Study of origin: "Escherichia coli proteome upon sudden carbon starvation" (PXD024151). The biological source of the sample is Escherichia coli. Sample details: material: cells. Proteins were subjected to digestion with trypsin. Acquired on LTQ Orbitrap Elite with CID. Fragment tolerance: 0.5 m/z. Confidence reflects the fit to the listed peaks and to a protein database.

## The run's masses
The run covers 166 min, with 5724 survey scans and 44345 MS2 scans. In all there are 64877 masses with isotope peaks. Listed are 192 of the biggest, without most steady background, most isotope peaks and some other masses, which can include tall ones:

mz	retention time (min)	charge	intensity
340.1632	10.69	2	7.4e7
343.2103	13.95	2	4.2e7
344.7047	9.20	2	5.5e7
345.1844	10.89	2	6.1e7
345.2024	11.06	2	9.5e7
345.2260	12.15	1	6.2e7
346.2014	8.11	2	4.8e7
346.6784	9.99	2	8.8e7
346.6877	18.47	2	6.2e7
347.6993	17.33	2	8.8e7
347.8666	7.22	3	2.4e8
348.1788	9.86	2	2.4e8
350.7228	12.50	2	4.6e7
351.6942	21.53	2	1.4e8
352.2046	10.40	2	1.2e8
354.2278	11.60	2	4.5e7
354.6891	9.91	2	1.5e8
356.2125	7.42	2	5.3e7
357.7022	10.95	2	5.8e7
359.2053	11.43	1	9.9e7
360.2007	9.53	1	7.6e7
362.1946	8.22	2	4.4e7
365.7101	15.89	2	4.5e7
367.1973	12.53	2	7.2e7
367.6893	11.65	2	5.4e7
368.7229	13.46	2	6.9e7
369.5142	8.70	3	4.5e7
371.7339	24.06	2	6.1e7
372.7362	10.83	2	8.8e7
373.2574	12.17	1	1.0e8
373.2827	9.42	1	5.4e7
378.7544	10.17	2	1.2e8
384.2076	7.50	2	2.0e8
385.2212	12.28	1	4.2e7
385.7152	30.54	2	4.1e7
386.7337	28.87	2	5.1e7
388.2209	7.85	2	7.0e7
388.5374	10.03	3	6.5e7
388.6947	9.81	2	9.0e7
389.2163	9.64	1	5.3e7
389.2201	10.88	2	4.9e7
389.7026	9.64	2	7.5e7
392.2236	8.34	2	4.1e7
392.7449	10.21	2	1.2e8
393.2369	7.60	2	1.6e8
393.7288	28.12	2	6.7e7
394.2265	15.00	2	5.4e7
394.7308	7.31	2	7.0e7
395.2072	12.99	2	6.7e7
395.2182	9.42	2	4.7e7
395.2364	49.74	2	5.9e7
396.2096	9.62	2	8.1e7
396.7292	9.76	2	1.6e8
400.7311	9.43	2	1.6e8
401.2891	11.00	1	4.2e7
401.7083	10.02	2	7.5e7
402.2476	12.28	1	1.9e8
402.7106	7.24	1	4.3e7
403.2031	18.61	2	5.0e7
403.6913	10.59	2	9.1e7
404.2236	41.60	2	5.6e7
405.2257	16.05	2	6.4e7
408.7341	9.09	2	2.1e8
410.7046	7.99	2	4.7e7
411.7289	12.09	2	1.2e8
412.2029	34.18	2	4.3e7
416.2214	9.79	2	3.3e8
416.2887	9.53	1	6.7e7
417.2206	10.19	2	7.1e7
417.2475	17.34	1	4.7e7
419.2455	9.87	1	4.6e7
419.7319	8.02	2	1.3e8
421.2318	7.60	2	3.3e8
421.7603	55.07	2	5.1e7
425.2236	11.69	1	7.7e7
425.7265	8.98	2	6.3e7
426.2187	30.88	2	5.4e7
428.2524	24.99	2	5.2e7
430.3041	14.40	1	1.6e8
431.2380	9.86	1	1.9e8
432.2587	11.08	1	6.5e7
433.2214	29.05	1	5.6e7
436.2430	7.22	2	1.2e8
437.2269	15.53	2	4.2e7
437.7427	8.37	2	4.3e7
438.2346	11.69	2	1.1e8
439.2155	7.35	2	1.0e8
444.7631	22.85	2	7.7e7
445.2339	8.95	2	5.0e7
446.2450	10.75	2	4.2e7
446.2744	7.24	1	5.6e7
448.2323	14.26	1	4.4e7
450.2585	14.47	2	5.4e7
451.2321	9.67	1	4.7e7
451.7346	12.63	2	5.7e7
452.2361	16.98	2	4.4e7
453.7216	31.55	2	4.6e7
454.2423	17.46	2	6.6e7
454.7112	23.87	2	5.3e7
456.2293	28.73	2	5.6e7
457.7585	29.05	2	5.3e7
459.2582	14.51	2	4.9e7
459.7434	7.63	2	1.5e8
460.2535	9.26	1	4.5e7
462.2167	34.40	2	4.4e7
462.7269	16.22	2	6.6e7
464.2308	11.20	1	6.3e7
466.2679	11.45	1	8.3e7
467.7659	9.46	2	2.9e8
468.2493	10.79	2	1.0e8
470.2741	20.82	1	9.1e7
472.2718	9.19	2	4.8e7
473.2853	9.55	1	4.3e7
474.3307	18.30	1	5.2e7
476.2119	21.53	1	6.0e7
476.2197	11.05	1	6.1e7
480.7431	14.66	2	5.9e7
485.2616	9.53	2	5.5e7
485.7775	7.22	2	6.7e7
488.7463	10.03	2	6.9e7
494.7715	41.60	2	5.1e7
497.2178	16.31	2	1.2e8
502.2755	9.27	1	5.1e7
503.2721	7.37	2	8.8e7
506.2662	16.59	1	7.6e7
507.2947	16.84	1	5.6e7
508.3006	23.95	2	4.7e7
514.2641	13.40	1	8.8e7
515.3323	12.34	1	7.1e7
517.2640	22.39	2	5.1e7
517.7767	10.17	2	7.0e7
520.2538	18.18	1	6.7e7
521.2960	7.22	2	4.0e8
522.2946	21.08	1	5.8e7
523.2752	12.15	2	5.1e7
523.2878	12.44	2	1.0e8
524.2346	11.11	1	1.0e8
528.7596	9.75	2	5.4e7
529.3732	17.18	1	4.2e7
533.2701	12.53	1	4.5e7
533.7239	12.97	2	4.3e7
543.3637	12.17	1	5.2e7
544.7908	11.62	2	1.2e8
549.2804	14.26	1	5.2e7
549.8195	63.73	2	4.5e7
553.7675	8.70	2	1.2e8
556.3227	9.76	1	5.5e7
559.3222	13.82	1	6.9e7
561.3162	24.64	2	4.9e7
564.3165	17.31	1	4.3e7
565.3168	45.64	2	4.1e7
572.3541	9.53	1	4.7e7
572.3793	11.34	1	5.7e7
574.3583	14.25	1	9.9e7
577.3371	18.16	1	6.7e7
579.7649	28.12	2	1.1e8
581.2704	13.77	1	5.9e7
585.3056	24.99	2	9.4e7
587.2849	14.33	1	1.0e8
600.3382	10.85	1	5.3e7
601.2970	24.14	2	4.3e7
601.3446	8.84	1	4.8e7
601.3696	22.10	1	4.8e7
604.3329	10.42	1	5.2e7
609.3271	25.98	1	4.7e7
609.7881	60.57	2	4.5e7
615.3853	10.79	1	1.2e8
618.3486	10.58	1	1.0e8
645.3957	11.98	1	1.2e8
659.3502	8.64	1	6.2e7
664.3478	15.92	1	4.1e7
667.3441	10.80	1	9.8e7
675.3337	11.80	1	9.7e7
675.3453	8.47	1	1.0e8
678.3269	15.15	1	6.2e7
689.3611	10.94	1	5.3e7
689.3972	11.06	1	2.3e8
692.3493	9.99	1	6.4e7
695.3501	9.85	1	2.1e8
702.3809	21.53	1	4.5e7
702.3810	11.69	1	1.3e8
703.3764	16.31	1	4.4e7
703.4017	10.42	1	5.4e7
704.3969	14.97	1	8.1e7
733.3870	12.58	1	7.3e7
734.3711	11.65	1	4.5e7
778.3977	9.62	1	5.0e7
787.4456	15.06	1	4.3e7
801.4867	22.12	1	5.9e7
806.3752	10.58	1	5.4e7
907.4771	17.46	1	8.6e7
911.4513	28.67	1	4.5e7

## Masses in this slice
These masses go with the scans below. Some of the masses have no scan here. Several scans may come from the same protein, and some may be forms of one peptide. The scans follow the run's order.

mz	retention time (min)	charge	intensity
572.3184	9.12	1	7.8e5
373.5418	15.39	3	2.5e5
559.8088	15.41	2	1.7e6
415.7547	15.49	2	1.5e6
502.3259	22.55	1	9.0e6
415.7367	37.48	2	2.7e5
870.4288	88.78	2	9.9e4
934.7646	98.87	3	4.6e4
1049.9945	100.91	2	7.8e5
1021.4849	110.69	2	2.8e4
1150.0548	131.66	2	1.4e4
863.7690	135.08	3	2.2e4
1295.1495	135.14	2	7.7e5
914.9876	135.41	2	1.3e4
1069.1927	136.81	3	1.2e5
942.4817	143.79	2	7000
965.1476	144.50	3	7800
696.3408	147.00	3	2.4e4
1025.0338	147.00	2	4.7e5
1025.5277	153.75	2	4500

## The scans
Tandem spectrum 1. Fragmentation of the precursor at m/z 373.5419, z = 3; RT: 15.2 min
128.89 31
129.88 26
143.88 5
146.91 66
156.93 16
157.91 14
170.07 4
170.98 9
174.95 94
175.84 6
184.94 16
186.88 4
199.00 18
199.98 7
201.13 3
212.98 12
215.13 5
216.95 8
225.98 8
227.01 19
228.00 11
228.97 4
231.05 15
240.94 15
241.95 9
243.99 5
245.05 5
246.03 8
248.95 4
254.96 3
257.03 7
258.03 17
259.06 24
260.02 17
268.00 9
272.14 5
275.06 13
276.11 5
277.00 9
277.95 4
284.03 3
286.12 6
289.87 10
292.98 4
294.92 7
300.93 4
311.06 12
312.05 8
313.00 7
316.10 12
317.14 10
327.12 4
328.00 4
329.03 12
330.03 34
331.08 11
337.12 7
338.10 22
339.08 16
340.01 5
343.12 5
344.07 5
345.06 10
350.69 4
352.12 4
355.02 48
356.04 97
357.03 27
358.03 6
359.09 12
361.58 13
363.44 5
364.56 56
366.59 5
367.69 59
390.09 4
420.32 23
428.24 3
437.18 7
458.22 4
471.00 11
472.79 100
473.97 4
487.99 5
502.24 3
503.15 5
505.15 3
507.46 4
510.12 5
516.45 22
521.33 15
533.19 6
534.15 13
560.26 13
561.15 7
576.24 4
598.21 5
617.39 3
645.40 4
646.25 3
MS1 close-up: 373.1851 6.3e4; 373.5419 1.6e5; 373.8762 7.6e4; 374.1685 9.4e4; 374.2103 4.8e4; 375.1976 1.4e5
Candidate peptides: {"SSAKQEELVK": "99%"}
Protein: Arginine repressor (argR, P0A6D1)
Labelled peaks:
- y3, 359.09
- y5, 617.39
- y8^2, 472.79
- y9^2, 516.45
- b2, 174.95
- b5, 502.24
- y1 or a2, 146.91
- prec-18^3, 367.69

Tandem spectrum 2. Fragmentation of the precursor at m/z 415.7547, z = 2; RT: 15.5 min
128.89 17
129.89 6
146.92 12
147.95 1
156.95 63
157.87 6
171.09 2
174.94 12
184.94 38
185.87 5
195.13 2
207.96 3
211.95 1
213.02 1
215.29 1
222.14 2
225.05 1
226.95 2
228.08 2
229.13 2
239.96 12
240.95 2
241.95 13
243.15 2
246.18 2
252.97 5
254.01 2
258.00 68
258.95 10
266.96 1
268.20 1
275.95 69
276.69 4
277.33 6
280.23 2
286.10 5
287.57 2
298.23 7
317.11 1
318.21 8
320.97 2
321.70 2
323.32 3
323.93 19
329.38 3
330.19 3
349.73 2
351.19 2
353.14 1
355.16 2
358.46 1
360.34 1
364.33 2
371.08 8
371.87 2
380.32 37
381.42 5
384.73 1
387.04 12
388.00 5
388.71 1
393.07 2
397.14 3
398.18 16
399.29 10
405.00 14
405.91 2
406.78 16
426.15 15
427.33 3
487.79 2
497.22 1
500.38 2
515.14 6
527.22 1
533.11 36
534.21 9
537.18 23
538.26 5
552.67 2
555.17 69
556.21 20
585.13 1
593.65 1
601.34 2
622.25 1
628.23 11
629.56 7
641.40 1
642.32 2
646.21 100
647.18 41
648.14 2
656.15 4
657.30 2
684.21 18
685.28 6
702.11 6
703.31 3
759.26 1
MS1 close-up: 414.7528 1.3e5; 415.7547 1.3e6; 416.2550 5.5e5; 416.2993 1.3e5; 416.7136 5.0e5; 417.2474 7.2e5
Candidate peptides: {"ALLKEEK": "99%"}
Protein: Arginine repressor (argR, P0A6D1)
Labelled peaks:
- y1, 146.92
- y2, 275.95
- y3, 405.00
- y4, 533.11
- y5, 646.21
- y6^2, 380.32
- b2, 184.94
- b4, 426.15
- b5, 555.17
- b6, 684.21
- y1-18, 128.89
- y3-18, 387.04
- y4-18, 515.14
- y5-18, 628.23
- b5-18, 537.18
- a2, 156.95
- a4, 398.18
- y2-18 or y4-18^2, 258.00
- prec-18^2, 406.78
- y3 isotope, 405.91
- b4 isotope, 427.33
- y4 isotope, 534.21
- b5 isotope, 556.21
- y5 isotope, 647.18
- b6 isotope, 685.28

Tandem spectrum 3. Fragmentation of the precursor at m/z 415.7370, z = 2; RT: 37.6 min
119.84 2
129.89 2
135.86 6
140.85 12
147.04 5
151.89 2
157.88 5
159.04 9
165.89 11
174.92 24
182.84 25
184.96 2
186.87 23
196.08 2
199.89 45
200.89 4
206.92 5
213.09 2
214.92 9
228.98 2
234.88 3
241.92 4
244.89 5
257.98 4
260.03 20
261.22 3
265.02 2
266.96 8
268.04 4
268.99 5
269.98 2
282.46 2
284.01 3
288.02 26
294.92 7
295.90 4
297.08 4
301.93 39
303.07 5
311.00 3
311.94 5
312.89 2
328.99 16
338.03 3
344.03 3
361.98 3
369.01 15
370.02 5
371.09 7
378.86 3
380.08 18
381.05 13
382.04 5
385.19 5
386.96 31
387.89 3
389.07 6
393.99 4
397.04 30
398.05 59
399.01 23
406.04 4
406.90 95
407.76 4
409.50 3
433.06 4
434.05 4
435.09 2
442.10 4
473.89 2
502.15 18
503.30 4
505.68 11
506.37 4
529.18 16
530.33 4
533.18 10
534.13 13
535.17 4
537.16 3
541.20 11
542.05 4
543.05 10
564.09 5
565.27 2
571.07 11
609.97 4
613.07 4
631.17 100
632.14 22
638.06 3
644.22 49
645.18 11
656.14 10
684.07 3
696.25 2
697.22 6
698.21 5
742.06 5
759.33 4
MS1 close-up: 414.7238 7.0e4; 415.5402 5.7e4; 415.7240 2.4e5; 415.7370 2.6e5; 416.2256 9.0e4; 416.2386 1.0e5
Candidate peptides: {"AQEIELK": "99%"}
Protein: Inorganic triphosphatase (ygiF, P30871)
Labelled peaks:
- y1, 147.04
- y2, 260.03
- y3, 389.07
- y4, 502.15
- y5, 631.17
- y6, 759.33
- y6^2, 380.08
- b2, 199.89
- b3, 328.99
- b4, 442.10
- b5, 571.07
- b2-17, 182.84
- b3-18, 311.00
- b3-17, 311.94
- prec-18^2, 406.90
- y4 isotope, 503.30
- y5 isotope, 632.14

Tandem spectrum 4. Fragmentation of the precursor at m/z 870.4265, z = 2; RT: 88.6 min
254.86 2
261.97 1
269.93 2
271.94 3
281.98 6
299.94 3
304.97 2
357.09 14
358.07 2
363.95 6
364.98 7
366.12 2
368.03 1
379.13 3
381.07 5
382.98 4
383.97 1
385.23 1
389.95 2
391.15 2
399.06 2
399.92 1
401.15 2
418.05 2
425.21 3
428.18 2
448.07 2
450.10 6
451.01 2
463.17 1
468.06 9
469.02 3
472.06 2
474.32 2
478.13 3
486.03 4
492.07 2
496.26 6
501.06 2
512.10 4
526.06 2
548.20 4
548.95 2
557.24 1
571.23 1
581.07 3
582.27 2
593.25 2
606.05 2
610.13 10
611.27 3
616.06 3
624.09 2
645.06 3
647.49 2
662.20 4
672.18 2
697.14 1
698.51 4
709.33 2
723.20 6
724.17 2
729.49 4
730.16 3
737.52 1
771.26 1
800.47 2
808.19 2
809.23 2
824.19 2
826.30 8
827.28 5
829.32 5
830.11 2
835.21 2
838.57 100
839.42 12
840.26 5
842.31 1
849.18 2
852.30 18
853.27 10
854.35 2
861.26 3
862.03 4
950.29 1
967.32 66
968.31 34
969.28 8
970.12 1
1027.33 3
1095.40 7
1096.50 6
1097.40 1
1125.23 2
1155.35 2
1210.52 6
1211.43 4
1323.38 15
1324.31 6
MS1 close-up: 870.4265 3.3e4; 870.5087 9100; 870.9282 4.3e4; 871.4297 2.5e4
Candidate peptides: {"[Gln->pyro-Glu]-QAVTM[Oxidation]DKPFLNAYSR": "99%"}
Protein: Malate synthase A (aceB, P08997)
Labelled peaks:
- y3, 425.21
- y5, 610.13
- y6, 723.20
- y8, 967.32
- y9, 1095.40
- y9^2, 548.20
- y10, 1210.52
- b3, 281.98
- b4, 382.98
- b6, 645.06
- y4-18, 478.13
- b4-18, 364.98
- b5-18, 512.10
- y7-18 or b8-18, 852.30
- prec-18^2, 861.26
- b4 isotope, 383.97
- y5 isotope, 611.27
- y6 isotope, 724.17
- y8 isotope, 968.31
- y9 isotope, 1096.50
- y10 isotope, 1211.43

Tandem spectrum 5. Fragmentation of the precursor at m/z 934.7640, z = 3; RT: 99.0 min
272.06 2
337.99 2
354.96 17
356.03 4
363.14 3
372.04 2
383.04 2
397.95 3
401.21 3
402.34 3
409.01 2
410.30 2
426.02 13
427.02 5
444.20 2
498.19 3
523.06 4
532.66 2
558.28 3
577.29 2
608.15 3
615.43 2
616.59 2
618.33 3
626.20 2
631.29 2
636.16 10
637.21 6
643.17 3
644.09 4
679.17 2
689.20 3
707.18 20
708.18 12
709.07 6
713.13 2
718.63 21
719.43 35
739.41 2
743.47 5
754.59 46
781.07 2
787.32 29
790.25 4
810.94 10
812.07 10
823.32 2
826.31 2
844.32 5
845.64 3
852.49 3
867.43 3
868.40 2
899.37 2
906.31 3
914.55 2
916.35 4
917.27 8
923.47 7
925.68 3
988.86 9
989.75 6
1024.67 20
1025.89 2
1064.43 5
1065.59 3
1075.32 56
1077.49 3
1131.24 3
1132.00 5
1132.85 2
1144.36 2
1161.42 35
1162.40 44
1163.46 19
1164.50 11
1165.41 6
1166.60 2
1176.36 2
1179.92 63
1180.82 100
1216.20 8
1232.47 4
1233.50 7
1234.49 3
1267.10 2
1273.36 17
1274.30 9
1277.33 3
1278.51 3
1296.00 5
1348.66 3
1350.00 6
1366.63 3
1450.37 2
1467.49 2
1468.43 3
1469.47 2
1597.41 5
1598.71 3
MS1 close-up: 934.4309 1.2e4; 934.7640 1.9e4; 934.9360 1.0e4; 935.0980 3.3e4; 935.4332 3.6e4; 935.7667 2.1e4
Candidate peptides: {"EQDAPITADQLLAPC[Carbamidomethyl]DGERTEEGMR": "99%"}
Protein: Malate synthase A (aceB, P08997)
Labelled peaks:
- y3, 363.14
- y9, 1064.43
- y12^2, 718.63
- y13^2, 754.59
- y15^2, 867.43
- y17^2, 988.86
- y18^2, 1024.67
- y19^2, 1075.32
- y21^2, 1179.92
- y21^3, 787.32
- y23^2, 1273.36
- b4, 444.20
- b8, 826.31
- b13, 1366.63
- y10-18, 1161.42
- y10-17, 1162.40
- b3-18, 354.96
- b4-18, 426.02
- b6-18, 636.16
- b13-18, 1348.66
- y14^2 or y22^3, 810.94
- b4-18 isotope, 427.02
- y9 isotope, 1065.59
- y10-17 isotope, 1163.46

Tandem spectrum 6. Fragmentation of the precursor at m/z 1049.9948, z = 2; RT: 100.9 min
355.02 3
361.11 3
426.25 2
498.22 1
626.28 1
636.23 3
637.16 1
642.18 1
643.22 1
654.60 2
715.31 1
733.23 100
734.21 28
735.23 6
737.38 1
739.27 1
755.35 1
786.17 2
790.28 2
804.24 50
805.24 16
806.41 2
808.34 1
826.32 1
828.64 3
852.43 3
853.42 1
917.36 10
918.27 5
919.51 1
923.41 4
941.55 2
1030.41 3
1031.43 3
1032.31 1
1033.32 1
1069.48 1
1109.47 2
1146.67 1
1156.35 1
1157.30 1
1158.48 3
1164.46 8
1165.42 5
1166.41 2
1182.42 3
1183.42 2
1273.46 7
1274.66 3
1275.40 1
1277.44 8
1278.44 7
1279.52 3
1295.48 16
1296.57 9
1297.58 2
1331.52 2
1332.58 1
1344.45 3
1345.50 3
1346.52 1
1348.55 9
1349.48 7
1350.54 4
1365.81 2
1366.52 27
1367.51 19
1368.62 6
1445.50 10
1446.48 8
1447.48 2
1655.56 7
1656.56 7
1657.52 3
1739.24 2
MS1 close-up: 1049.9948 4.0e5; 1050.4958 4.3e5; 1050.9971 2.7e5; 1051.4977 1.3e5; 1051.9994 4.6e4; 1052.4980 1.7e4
Candidate peptides: {"EQDAPITADQLLAPC[Carbamidomethyl]DGER": "99%"}
Protein: Malate synthase A (aceB, P08997)
Labelled peaks:
- y3, 361.11
- y6, 733.23
- y7, 804.24
- y8, 917.36
- y9, 1030.41
- y10, 1158.48
- y11, 1273.46
- y12, 1344.45
- y13, 1445.50
- y15, 1655.56
- b11, 1182.42
- b12, 1295.48
- b13, 1366.52
- b3-18, 355.02
- b9-18, 923.41
- b11-18, 1164.46
- b12-18, 1277.44
- b13-18, 1348.55
- y6 isotope, 734.21
- y7 isotope, 805.24
- y8 isotope, 918.27
- b11 isotope, 1183.42
- b12 isotope, 1296.57
- y12 isotope, 1345.50
- b13 isotope, 1367.51
- y13 isotope, 1446.48
- y15 isotope, 1656.56

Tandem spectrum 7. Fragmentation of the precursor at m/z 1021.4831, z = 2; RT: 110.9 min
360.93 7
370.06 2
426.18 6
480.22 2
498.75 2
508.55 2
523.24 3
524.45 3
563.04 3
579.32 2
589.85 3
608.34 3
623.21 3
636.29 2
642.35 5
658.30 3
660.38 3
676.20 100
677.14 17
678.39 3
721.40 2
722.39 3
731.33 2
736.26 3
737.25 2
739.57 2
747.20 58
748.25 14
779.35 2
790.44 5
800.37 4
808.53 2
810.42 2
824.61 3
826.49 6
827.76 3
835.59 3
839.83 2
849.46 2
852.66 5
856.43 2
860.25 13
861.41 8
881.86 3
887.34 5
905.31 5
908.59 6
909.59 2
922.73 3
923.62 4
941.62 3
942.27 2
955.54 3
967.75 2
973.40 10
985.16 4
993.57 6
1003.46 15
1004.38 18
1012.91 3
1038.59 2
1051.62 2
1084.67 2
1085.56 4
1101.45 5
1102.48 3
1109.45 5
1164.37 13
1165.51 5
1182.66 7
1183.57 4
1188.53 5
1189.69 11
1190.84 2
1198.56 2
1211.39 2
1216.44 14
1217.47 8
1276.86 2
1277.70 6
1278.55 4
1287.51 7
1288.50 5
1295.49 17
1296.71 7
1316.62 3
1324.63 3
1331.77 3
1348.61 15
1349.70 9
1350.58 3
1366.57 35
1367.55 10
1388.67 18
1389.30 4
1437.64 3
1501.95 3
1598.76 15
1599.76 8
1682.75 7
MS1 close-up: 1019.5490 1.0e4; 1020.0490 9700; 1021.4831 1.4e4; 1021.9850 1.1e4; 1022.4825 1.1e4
Relative to scan 6, the neutral mass is about 57.02 Da lighter. Recurring here: that scan's b12 and b13. Shifted by that mass: scan 6's y6 to 676.20, y7 to 747.20, y8 to 860.25, y9 to 973.40, y10 to 1101.45.
Candidate peptides: {"EQDAPITADQLLAPCDGER": "99%"}
Protein: Malate synthase A (aceB, P08997)
Labelled peaks:
- y6, 676.20
- y7, 747.20
- y8, 860.25
- y9, 973.40
- y10, 1101.45
- y11, 1216.44
- y12, 1287.51
- y13, 1388.67
- y15, 1598.76
- b12, 1295.49
- b13, 1366.57
- b6-18, 636.29
- b11-18, 1164.37
- b13-18, 1348.61
- y6 isotope, 677.14
- y7 isotope, 748.25
- y8 isotope, 861.41
- y10 isotope, 1102.48
- y11 isotope, 1217.47
- y12 isotope, 1288.50
- b13-18 isotope, 1349.70
- b13 isotope, 1367.55
- y15 isotope, 1599.76

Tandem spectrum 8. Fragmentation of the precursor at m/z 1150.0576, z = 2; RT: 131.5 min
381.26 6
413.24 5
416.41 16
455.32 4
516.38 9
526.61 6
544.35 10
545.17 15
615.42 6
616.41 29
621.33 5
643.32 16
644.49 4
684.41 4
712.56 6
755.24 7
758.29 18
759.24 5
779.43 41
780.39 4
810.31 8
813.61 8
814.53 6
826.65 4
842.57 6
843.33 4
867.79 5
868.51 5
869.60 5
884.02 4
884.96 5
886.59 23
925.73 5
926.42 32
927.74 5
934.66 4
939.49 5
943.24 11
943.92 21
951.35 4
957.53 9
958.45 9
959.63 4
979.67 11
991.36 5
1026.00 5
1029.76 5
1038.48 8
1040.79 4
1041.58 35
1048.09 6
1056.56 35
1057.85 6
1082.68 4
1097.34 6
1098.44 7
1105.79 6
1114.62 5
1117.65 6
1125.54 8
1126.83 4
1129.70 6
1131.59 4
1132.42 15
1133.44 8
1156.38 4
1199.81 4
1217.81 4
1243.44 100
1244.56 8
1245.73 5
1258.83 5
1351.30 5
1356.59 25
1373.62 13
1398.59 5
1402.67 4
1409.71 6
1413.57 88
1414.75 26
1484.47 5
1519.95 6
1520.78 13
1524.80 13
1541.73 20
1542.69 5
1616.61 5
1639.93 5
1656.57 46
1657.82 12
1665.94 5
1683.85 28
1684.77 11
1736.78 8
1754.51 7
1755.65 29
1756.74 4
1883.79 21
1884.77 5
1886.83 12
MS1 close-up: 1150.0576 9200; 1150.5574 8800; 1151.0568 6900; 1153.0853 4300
Candidate peptides: {"VAEIMVDQGLSDDFYAEQLR": "99%"}
Protein: S-formylglutathione hydrolase FrmB (frmB, Q8X5J5)
Labelled peaks:
- y3, 416.41
- y4, 545.17
- y5, 616.41
- y6, 779.43
- y7, 926.42
- y8, 1041.58
- y9, 1156.38
- y10, 1243.44
- y11, 1356.59
- y12, 1413.57
- y13, 1541.73
- y14, 1656.57
- y15, 1755.65
- y16, 1886.83
- y16^2, 943.92
- b4, 413.24
- b5, 544.35
- b6, 643.32
- b7, 758.29
- b8, 886.59
- b9, 943.24
- b10, 1056.56
- b13, 1373.62
- b14, 1520.78
- b15, 1683.85
- b17, 1883.79
- y13-17, 1524.80
- b8-18, 868.51
- b10-18, 1038.48
- b11-18, 1125.54
- b16-18, 1736.78
- a5, 516.38
- a6, 615.42
- b6 isotope, 644.49
- b7 isotope, 759.24
- y6 isotope, 780.39
- y10 isotope, 1244.56
- y12 isotope, 1414.75
- y13 isotope, 1542.69
- b15 isotope, 1684.77
- y15 isotope, 1756.74
- b17 isotope, 1884.77

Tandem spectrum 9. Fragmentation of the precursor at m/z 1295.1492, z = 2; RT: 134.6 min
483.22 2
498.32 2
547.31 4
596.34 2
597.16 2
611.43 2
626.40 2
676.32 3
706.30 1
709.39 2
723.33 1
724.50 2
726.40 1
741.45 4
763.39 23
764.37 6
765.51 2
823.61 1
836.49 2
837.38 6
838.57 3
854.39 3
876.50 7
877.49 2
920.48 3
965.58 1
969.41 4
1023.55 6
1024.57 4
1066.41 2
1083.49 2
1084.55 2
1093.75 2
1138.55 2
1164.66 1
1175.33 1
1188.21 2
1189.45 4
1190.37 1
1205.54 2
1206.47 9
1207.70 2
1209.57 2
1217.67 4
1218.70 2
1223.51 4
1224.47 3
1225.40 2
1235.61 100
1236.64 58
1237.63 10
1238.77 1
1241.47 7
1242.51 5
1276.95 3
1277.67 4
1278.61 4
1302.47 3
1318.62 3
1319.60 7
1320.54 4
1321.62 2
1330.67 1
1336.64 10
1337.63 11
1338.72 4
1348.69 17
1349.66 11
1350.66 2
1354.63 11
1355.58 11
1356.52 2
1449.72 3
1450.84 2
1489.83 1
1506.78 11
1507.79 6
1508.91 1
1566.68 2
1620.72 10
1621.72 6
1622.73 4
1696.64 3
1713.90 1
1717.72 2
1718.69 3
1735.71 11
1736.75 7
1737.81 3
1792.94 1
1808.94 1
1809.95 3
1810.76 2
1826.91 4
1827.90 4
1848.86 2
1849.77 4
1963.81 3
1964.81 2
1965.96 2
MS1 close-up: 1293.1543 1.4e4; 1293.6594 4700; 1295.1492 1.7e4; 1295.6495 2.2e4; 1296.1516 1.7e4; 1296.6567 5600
Candidate peptides: {"IQQQQDIDNGTLPDFISETASIR": "99%"}
Protein: Malate synthase A (aceB, P08997)
Labelled peaks:
- y5, 547.31
- y6, 676.32
- y7, 763.39
- y8, 876.50
- y9, 1023.55
- y10, 1138.55
- y11, 1235.61
- y12, 1348.69
- y13, 1449.72
- y14, 1506.78
- y15, 1620.72
- y16, 1735.71
- b4, 498.32
- b5, 626.40
- b6, 741.45
- b7, 854.39
- b8, 969.41
- b9, 1083.49
- b11, 1241.47
- b12, 1354.63
- b14, 1566.68
- b16, 1826.91
- y11-18, 1217.67
- b7-18, 836.49
- b7-17, 837.38
- b11-18, 1223.51
- b12-18, 1336.64
- b12-17, 1337.63
- b16-17, 1809.95
- y7 isotope, 764.37
- b7-17 isotope, 838.57
- y8 isotope, 877.49
- y9 isotope, 1024.57
- b9 isotope, 1084.55
- y11-18 isotope, 1218.70
- y11 isotope, 1236.64
- b11 isotope, 1242.51
- b12-17 isotope, 1338.72
- y12 isotope, 1349.66
- b12 isotope, 1355.58
- y13 isotope, 1450.84
- y14 isotope, 1507.79
- y15 isotope, 1621.72
- y16 isotope, 1736.75
- b16-17 isotope, 1810.76
- b16 isotope, 1827.90

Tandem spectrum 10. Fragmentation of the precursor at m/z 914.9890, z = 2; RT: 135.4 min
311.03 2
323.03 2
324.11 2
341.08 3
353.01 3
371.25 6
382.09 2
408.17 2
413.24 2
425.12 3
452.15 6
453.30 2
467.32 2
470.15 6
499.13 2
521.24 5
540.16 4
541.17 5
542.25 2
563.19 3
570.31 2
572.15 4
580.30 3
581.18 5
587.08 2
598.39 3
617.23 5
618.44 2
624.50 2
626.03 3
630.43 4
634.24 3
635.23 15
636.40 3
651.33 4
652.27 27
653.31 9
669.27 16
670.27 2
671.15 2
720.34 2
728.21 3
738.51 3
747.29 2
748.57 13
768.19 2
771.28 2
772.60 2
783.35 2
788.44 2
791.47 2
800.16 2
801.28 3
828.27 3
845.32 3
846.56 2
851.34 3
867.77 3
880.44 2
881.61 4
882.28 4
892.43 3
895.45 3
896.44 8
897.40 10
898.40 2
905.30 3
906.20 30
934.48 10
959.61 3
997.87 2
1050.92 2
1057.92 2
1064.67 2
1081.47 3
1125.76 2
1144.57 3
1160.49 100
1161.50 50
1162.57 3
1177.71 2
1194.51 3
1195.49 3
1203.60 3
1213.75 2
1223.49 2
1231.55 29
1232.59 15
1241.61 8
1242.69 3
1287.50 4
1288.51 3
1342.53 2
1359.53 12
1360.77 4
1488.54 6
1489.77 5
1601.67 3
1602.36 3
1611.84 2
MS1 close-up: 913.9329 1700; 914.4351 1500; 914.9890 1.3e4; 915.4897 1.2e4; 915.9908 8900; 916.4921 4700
Candidate peptides: {"QVLEQAPEWLNGFVAK": "99%"}
Protein: 4-diphosphocytidyl-2-C-methyl-D-erythritol kinase (ispE, P62616)
Labelled peaks:
- y5, 521.24
- y6, 635.23
- y8, 934.48
- y10, 1160.49
- y11, 1231.55
- y12, 1359.53
- y14, 1601.67
- b3, 341.08
- b4, 470.15
- b6, 669.27
- b8, 895.45
- b9, 1081.47
- b10, 1194.51
- b14, 1611.84
- y6-18, 617.23
- b3-18, 323.03
- b3-17, 324.11
- b4-18, 452.15
- b5-18, 580.30
- b5-17, 581.18
- b6-18, 651.33
- b6-17, 652.27
- a5, 570.31
- prec-18^2, 906.20
- b4-18 isotope, 453.30
- y6 isotope, 636.40
- b6-17 isotope, 653.31
- b6 isotope, 670.27
- y10 isotope, 1161.50
- b10 isotope, 1195.49
- y11 isotope, 1232.59

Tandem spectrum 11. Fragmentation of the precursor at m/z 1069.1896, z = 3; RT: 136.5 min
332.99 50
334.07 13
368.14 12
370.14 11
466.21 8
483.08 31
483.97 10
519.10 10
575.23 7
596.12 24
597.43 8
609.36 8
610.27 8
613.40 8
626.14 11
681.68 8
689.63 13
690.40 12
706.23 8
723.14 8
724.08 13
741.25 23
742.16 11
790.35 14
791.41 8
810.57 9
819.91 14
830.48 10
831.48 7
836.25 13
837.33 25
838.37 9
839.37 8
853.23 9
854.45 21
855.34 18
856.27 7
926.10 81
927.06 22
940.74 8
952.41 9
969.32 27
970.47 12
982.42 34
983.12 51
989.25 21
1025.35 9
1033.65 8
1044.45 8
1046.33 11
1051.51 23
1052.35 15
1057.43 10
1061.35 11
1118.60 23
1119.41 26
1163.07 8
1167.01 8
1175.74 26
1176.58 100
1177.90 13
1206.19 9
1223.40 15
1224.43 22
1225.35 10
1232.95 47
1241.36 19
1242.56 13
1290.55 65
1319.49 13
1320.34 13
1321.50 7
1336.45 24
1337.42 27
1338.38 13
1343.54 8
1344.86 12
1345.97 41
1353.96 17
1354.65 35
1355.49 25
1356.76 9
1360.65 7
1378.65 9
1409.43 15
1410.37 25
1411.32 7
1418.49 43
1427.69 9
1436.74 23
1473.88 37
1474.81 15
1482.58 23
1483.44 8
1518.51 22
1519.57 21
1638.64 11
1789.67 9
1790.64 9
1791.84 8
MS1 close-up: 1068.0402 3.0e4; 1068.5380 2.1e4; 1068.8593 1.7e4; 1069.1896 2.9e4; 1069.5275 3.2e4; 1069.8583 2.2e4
Against scan 9, this peptide measures about 616.26 Da heavier. Recurring here: scan 9's b5, b6, b7 and b8.
Candidate peptides: {"IQQQQDIDN[Deamidated]GTLPDFISETASIRDADWK": "80%"}
Protein: Malate synthase A (aceB, P08997), if the peptide is right
Labelled peaks:
- y2, 332.99
- y4, 519.10
- y6, 790.35
- y9, 1061.35
- y12, 1378.65
- y14, 1638.64
- y14^2, 819.91
- y16^2, 926.10
- y17^2, 982.42
- y20^2, 1119.41
- y21^2, 1176.58
- y22^2, 1232.95
- y23^2, 1290.55
- y24^2, 1354.65
- y25^2, 1418.49
- y26^2, 1482.58
- b3, 370.14
- b5, 626.14
- b6, 741.25
- b7, 854.45
- b8, 969.32
- y9-17, 1044.45
- y12-18, 1360.65
- b6-18, 723.14
- b7-18, 836.25
- b7-17, 837.33
- b8-17, 952.41
- b6 isotope, 742.16
- y6 isotope, 791.41
- b7-17 isotope, 838.37
- b8 isotope, 970.47

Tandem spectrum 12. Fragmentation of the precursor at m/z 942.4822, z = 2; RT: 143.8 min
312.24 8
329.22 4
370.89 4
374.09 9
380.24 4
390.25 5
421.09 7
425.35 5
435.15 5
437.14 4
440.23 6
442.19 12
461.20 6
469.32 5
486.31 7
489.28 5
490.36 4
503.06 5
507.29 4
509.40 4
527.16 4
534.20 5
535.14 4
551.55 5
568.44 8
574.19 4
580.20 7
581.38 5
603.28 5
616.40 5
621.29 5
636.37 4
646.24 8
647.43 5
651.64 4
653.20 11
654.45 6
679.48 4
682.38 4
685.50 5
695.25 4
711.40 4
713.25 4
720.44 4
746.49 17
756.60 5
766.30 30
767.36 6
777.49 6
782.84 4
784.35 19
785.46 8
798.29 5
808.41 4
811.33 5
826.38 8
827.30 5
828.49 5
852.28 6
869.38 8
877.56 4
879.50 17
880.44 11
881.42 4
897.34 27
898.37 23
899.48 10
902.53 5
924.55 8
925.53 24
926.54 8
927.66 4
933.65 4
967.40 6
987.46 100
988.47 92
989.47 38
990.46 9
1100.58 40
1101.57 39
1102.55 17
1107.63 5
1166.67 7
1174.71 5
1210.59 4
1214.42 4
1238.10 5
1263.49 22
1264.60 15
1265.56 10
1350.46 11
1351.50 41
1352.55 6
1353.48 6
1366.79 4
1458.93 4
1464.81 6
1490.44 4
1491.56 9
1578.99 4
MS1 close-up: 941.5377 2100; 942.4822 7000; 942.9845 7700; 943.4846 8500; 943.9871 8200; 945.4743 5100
Candidate peptides: {"YAADLSYLPLMQELEK": "99%"}
Protein: Flavodoxin/ferredoxin--NADP reductase (fpr, P28861)
Labelled peaks:
- y5, 646.24
- y6, 777.49
- y8, 987.46
- y9, 1100.58
- y10, 1263.49
- y11, 1350.46
- b4, 421.09
- b5, 534.20
- b6, 621.29
- b7, 784.35
- b8, 897.34
- b10, 1107.63
- b12, 1366.79
- b6-18, 603.28
- b7-18, 766.30
- b8-18, 879.50
- a8, 869.38
- a11, 1210.59
- b7-18 isotope, 767.36
- b7 isotope, 785.46
- b8-18 isotope, 880.44
- y10 isotope, 1264.60

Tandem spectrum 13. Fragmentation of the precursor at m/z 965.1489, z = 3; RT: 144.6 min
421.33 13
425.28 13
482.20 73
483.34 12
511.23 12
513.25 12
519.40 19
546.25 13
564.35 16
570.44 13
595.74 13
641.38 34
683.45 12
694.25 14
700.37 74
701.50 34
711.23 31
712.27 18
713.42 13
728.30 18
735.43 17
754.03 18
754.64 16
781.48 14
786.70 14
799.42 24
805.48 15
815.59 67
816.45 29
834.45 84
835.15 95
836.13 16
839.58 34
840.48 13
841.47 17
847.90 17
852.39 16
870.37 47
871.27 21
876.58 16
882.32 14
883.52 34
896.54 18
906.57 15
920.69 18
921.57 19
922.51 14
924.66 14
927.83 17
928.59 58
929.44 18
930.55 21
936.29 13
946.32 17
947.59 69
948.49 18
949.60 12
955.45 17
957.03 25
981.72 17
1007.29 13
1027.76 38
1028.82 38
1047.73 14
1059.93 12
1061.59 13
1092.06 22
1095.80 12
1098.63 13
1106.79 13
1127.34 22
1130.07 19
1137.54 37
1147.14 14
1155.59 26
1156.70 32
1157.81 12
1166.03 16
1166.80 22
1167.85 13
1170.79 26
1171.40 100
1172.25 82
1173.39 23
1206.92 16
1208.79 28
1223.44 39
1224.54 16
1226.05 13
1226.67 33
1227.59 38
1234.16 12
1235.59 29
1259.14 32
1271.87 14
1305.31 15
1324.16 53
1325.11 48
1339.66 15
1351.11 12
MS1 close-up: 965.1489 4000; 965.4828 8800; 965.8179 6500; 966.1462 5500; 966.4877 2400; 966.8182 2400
Candidate peptides: {"VFMADFEDSLAPDWNKVIDGQINLR": "99%"}
Protein: Malate synthase A (aceB, P08997)
Labelled peaks:
- y6, 700.37
- y7, 815.59
- y8, 928.59
- y14^2, 834.45
- y19^2, 1092.06
- y21^2, 1223.44
- y22^3, 839.58
- y23^2, 1324.16
- y23^3, 883.52
- b5, 564.35
- b8, 955.45
- b11, 1226.67
- b10-18, 1137.54
- y6-17 or a6, 683.45
- b6 or b13-18^2, 711.23
- y15^2 or b15^2, 870.37
- y9 or y18^2, 1027.76
- b10 or y10, 1155.59
- y6 isotope, 701.50
- y7 isotope, 816.45
- y8 isotope, 929.44

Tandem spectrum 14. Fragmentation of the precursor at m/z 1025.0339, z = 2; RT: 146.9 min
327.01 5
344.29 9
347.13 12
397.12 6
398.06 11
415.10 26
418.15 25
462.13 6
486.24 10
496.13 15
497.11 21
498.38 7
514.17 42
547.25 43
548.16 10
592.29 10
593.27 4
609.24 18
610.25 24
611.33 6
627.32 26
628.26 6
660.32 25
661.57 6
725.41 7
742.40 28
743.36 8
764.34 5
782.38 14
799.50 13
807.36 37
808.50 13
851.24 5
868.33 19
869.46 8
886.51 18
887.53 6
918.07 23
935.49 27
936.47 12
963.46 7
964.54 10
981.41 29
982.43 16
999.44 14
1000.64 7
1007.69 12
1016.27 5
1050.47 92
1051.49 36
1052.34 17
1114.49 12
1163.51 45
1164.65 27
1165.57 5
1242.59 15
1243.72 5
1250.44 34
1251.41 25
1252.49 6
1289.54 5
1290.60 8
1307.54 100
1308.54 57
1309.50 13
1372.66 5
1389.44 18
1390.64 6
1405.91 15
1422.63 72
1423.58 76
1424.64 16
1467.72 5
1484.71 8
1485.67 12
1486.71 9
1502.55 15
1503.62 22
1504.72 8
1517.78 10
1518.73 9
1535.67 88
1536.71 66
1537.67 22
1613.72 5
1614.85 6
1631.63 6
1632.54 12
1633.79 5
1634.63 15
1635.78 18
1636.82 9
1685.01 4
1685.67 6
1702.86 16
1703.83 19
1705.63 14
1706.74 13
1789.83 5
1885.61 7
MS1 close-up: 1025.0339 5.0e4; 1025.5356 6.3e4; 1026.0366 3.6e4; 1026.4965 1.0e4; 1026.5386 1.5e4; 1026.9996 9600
Candidate peptides: {"NTQAVLDGSLDQFIEASLK": "99%"}
Protein: Peptide chain release factor 2 (prfB, P66024)
Labelled peaks:
- y3, 347.13
- y4, 418.15
- y5, 547.25
- y6, 660.32
- y7, 807.36
- y8, 935.49
- y9, 1050.47
- y10, 1163.51
- y11, 1250.44
- y12, 1307.54
- y13, 1422.63
- y14, 1535.67
- y15, 1634.63
- b4, 415.10
- b5, 514.17
- b6, 627.32
- b7, 742.40
- b10, 999.44
- b11, 1114.49
- b12, 1242.59
- b13, 1389.44
- b14, 1502.55
- b15, 1631.63
- b16, 1702.86
- b17, 1789.83
- y12-18, 1289.54
- y12-17, 1290.60
- y14-18, 1517.78
- b3-17, 327.01
- b4-18, 397.12
- b4-17, 398.06
- b5-18, 496.13
- b5-17, 497.11
- b6-18, 609.24
- b6-17, 610.25
- b7-17, 725.41
- b8-17, 782.38
- b9-18, 868.33
- b10-18, 981.41
- b13-17, 1372.66
- b14-18, 1484.71
- b14-17, 1485.67
- b15-18, 1613.72
- b16-17, 1685.67
- a5, 486.24
- y5 isotope, 548.16
- b6-17 isotope, 611.33
- b6 isotope, 628.26
- b7 isotope, 743.36
- y7 isotope, 808.50
- y8 isotope, 936.47
- b10 isotope, 1000.64
- y9 isotope, 1051.49
- y10 isotope, 1164.65
- b12 isotope, 1243.72
- y11 isotope, 1251.41
- y12 isotope, 1308.54
- b13 isotope, 1390.64
- y13 isotope, 1423.58
- b14-17 isotope, 1486.71
- y14 isotope, 1536.71
- b15-18 isotope, 1614.85
- y15 isotope, 1635.78
- b16 isotope, 1703.83

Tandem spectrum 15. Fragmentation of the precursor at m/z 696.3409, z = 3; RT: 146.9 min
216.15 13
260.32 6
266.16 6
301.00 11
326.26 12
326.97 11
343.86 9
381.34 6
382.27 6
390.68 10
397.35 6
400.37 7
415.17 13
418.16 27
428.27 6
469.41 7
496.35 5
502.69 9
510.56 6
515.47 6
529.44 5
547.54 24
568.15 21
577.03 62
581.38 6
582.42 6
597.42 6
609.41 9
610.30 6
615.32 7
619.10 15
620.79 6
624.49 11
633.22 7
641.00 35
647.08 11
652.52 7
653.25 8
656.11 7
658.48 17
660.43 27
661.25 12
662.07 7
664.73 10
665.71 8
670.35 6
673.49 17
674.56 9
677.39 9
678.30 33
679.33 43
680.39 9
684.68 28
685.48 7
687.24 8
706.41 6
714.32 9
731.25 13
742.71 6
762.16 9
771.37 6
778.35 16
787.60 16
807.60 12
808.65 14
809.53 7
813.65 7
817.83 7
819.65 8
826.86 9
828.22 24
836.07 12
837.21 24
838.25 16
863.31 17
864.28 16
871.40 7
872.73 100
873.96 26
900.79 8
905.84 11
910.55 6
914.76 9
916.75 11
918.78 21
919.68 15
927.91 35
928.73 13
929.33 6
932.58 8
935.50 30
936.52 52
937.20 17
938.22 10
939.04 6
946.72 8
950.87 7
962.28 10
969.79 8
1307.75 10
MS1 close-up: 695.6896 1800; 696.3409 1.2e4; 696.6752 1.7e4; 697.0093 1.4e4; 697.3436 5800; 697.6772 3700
Against scan 14, the neutral mass is about 37.95 Da heavier. Shared peaks include scan 14's b4, y4, y5, y6, y7, y8 and y12.
Candidate peptides: {"NTQAVLDGSLDQFIEASLK with a calcium ion in place of two protons (+37.947 Da); the site is not settled": "90%"}
Protein: Peptide chain release factor 2 (prfB, P66024)
Labelled peaks:
- y2, 260.32
- y4, 418.16
- y5, 547.54
- y6, 660.43
- y7, 807.60
- y8, 935.50
- y12, 1307.75
- y13^2, 731.25
- y14^2, 787.60
- y16^2, 872.73
- y17^2, 936.52
- b2, 216.15
- b4, 415.17
- b11^2, 577.03
- b12^2, 641.00
- b13^2, 714.32
- b17^2, 914.76
- b6-18, 609.41
- b8 or y15^2, 837.21
- y6 isotope, 661.25

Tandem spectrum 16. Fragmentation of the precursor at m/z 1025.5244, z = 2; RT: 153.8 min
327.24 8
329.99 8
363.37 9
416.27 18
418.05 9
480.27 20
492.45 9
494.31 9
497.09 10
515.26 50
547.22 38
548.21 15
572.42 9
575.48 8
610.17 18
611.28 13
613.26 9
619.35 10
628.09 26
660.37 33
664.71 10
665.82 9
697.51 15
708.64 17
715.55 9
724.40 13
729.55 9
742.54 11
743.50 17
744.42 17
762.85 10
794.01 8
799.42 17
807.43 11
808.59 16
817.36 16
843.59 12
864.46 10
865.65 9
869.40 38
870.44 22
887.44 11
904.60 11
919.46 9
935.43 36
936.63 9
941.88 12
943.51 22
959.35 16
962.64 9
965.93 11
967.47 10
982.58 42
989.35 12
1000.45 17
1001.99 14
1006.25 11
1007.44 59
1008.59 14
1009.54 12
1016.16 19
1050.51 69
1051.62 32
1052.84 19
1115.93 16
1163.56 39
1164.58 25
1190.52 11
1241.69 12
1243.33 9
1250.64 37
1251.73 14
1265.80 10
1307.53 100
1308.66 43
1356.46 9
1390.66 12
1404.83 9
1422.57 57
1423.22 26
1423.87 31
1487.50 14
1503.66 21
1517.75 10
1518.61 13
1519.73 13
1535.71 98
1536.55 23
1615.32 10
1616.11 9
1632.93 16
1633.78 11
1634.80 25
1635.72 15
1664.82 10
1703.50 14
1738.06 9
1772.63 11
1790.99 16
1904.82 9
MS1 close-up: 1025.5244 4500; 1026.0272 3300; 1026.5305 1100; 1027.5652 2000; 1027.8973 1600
Compared with scan 14, the neutral mass is about 0.98 Da heavier. Recurring here: that scan's y8, y9, y10, y11, y12, y13, y14 and y15.
Candidate peptides: {"N[Deamidated]TQAVLDGSLDQFIEASLK": "85%", "NTQ[Deamidated]AVLDGSLDQFIEASLK": "15%"}
Protein: Peptide chain release factor 2 (prfB, P66024)
Labelled peaks, assuming the first:
- y4, 418.05
- y5, 547.22
- y6, 660.37
- y7, 807.43
- y8, 935.43
- y9, 1050.51
- y10, 1163.56
- y11, 1250.64
- y12, 1307.53
- y13, 1422.57
- y14, 1535.71
- y15, 1634.80
- b5, 515.26
- b9, 887.44
- b10, 1000.45
- b13, 1390.66
- b14, 1503.66
- y14-18, 1517.75
- b5-18, 497.09
- b6-18, 610.17
- b9-18, 869.40
- y5 isotope, 548.21
- b9-18 isotope, 870.44
- y9 isotope, 1051.62
- y10 isotope, 1164.58
- y11 isotope, 1251.73
- y12 isotope, 1308.66
- y14 isotope, 1536.55
- y15 isotope, 1635.72

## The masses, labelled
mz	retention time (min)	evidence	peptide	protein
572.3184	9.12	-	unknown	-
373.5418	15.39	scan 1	SSAKQEELVK	argR
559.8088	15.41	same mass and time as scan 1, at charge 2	SSAKQEELVK	argR
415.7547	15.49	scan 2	ALLKEEK	argR
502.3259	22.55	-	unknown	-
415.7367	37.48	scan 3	AQEIELK	ygiF
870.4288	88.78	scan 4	[Gln->pyro-Glu]-QAVTM[Oxidation]DKPFLNAYSR	aceB
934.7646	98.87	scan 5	EQDAPITADQLLAPC[Carbamidomethyl]DGERTEEGMR	aceB
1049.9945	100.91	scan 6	EQDAPITADQLLAPC[Carbamidomethyl]DGER	aceB
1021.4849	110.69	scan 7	EQDAPITADQLLAPCDGER	aceB
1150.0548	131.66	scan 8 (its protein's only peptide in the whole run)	VAEIMVDQGLSDDFYAEQLR	frmB (rests on one peptide)
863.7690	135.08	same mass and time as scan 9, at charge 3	IQQQQDIDNGTLPDFISETASIR	aceB
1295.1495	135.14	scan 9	IQQQQDIDNGTLPDFISETASIR	aceB
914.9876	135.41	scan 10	QVLEQAPEWLNGFVAK	ispE
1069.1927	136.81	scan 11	IQQQQDIDN[Deamidated]GTLPDFISETASIRDADWK (uncertain)	aceB, if the peptide is right
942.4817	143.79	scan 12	YAADLSYLPLMQELEK	fpr
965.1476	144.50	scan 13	VFMADFEDSLAPDWNKVIDGQINLR	aceB
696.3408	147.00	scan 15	NTQAVLDGSLDQFIEASLK + a calcium ion in place of two protons (+37.947 Da) (site open)	prfB
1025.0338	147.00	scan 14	NTQAVLDGSLDQFIEASLK	prfB
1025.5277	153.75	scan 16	N[Deamidated]TQAVLDGSLDQFIEASLK (site uncertain)	prfB

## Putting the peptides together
- Scans 1 and 2: 2 peptides of Arginine repressor (argR, P0A6D1). These scans cover residues 3-12 and 16-22 of its 156 residues.
- Scans 4, 5, 6, 7, 9 and 13: 5 peptides of Malate synthase A (aceB, P08997). These scans cover residues 52-74, 113-137, 299-313 and 395-419 of its 533 residues. Scan 11 may belong here too.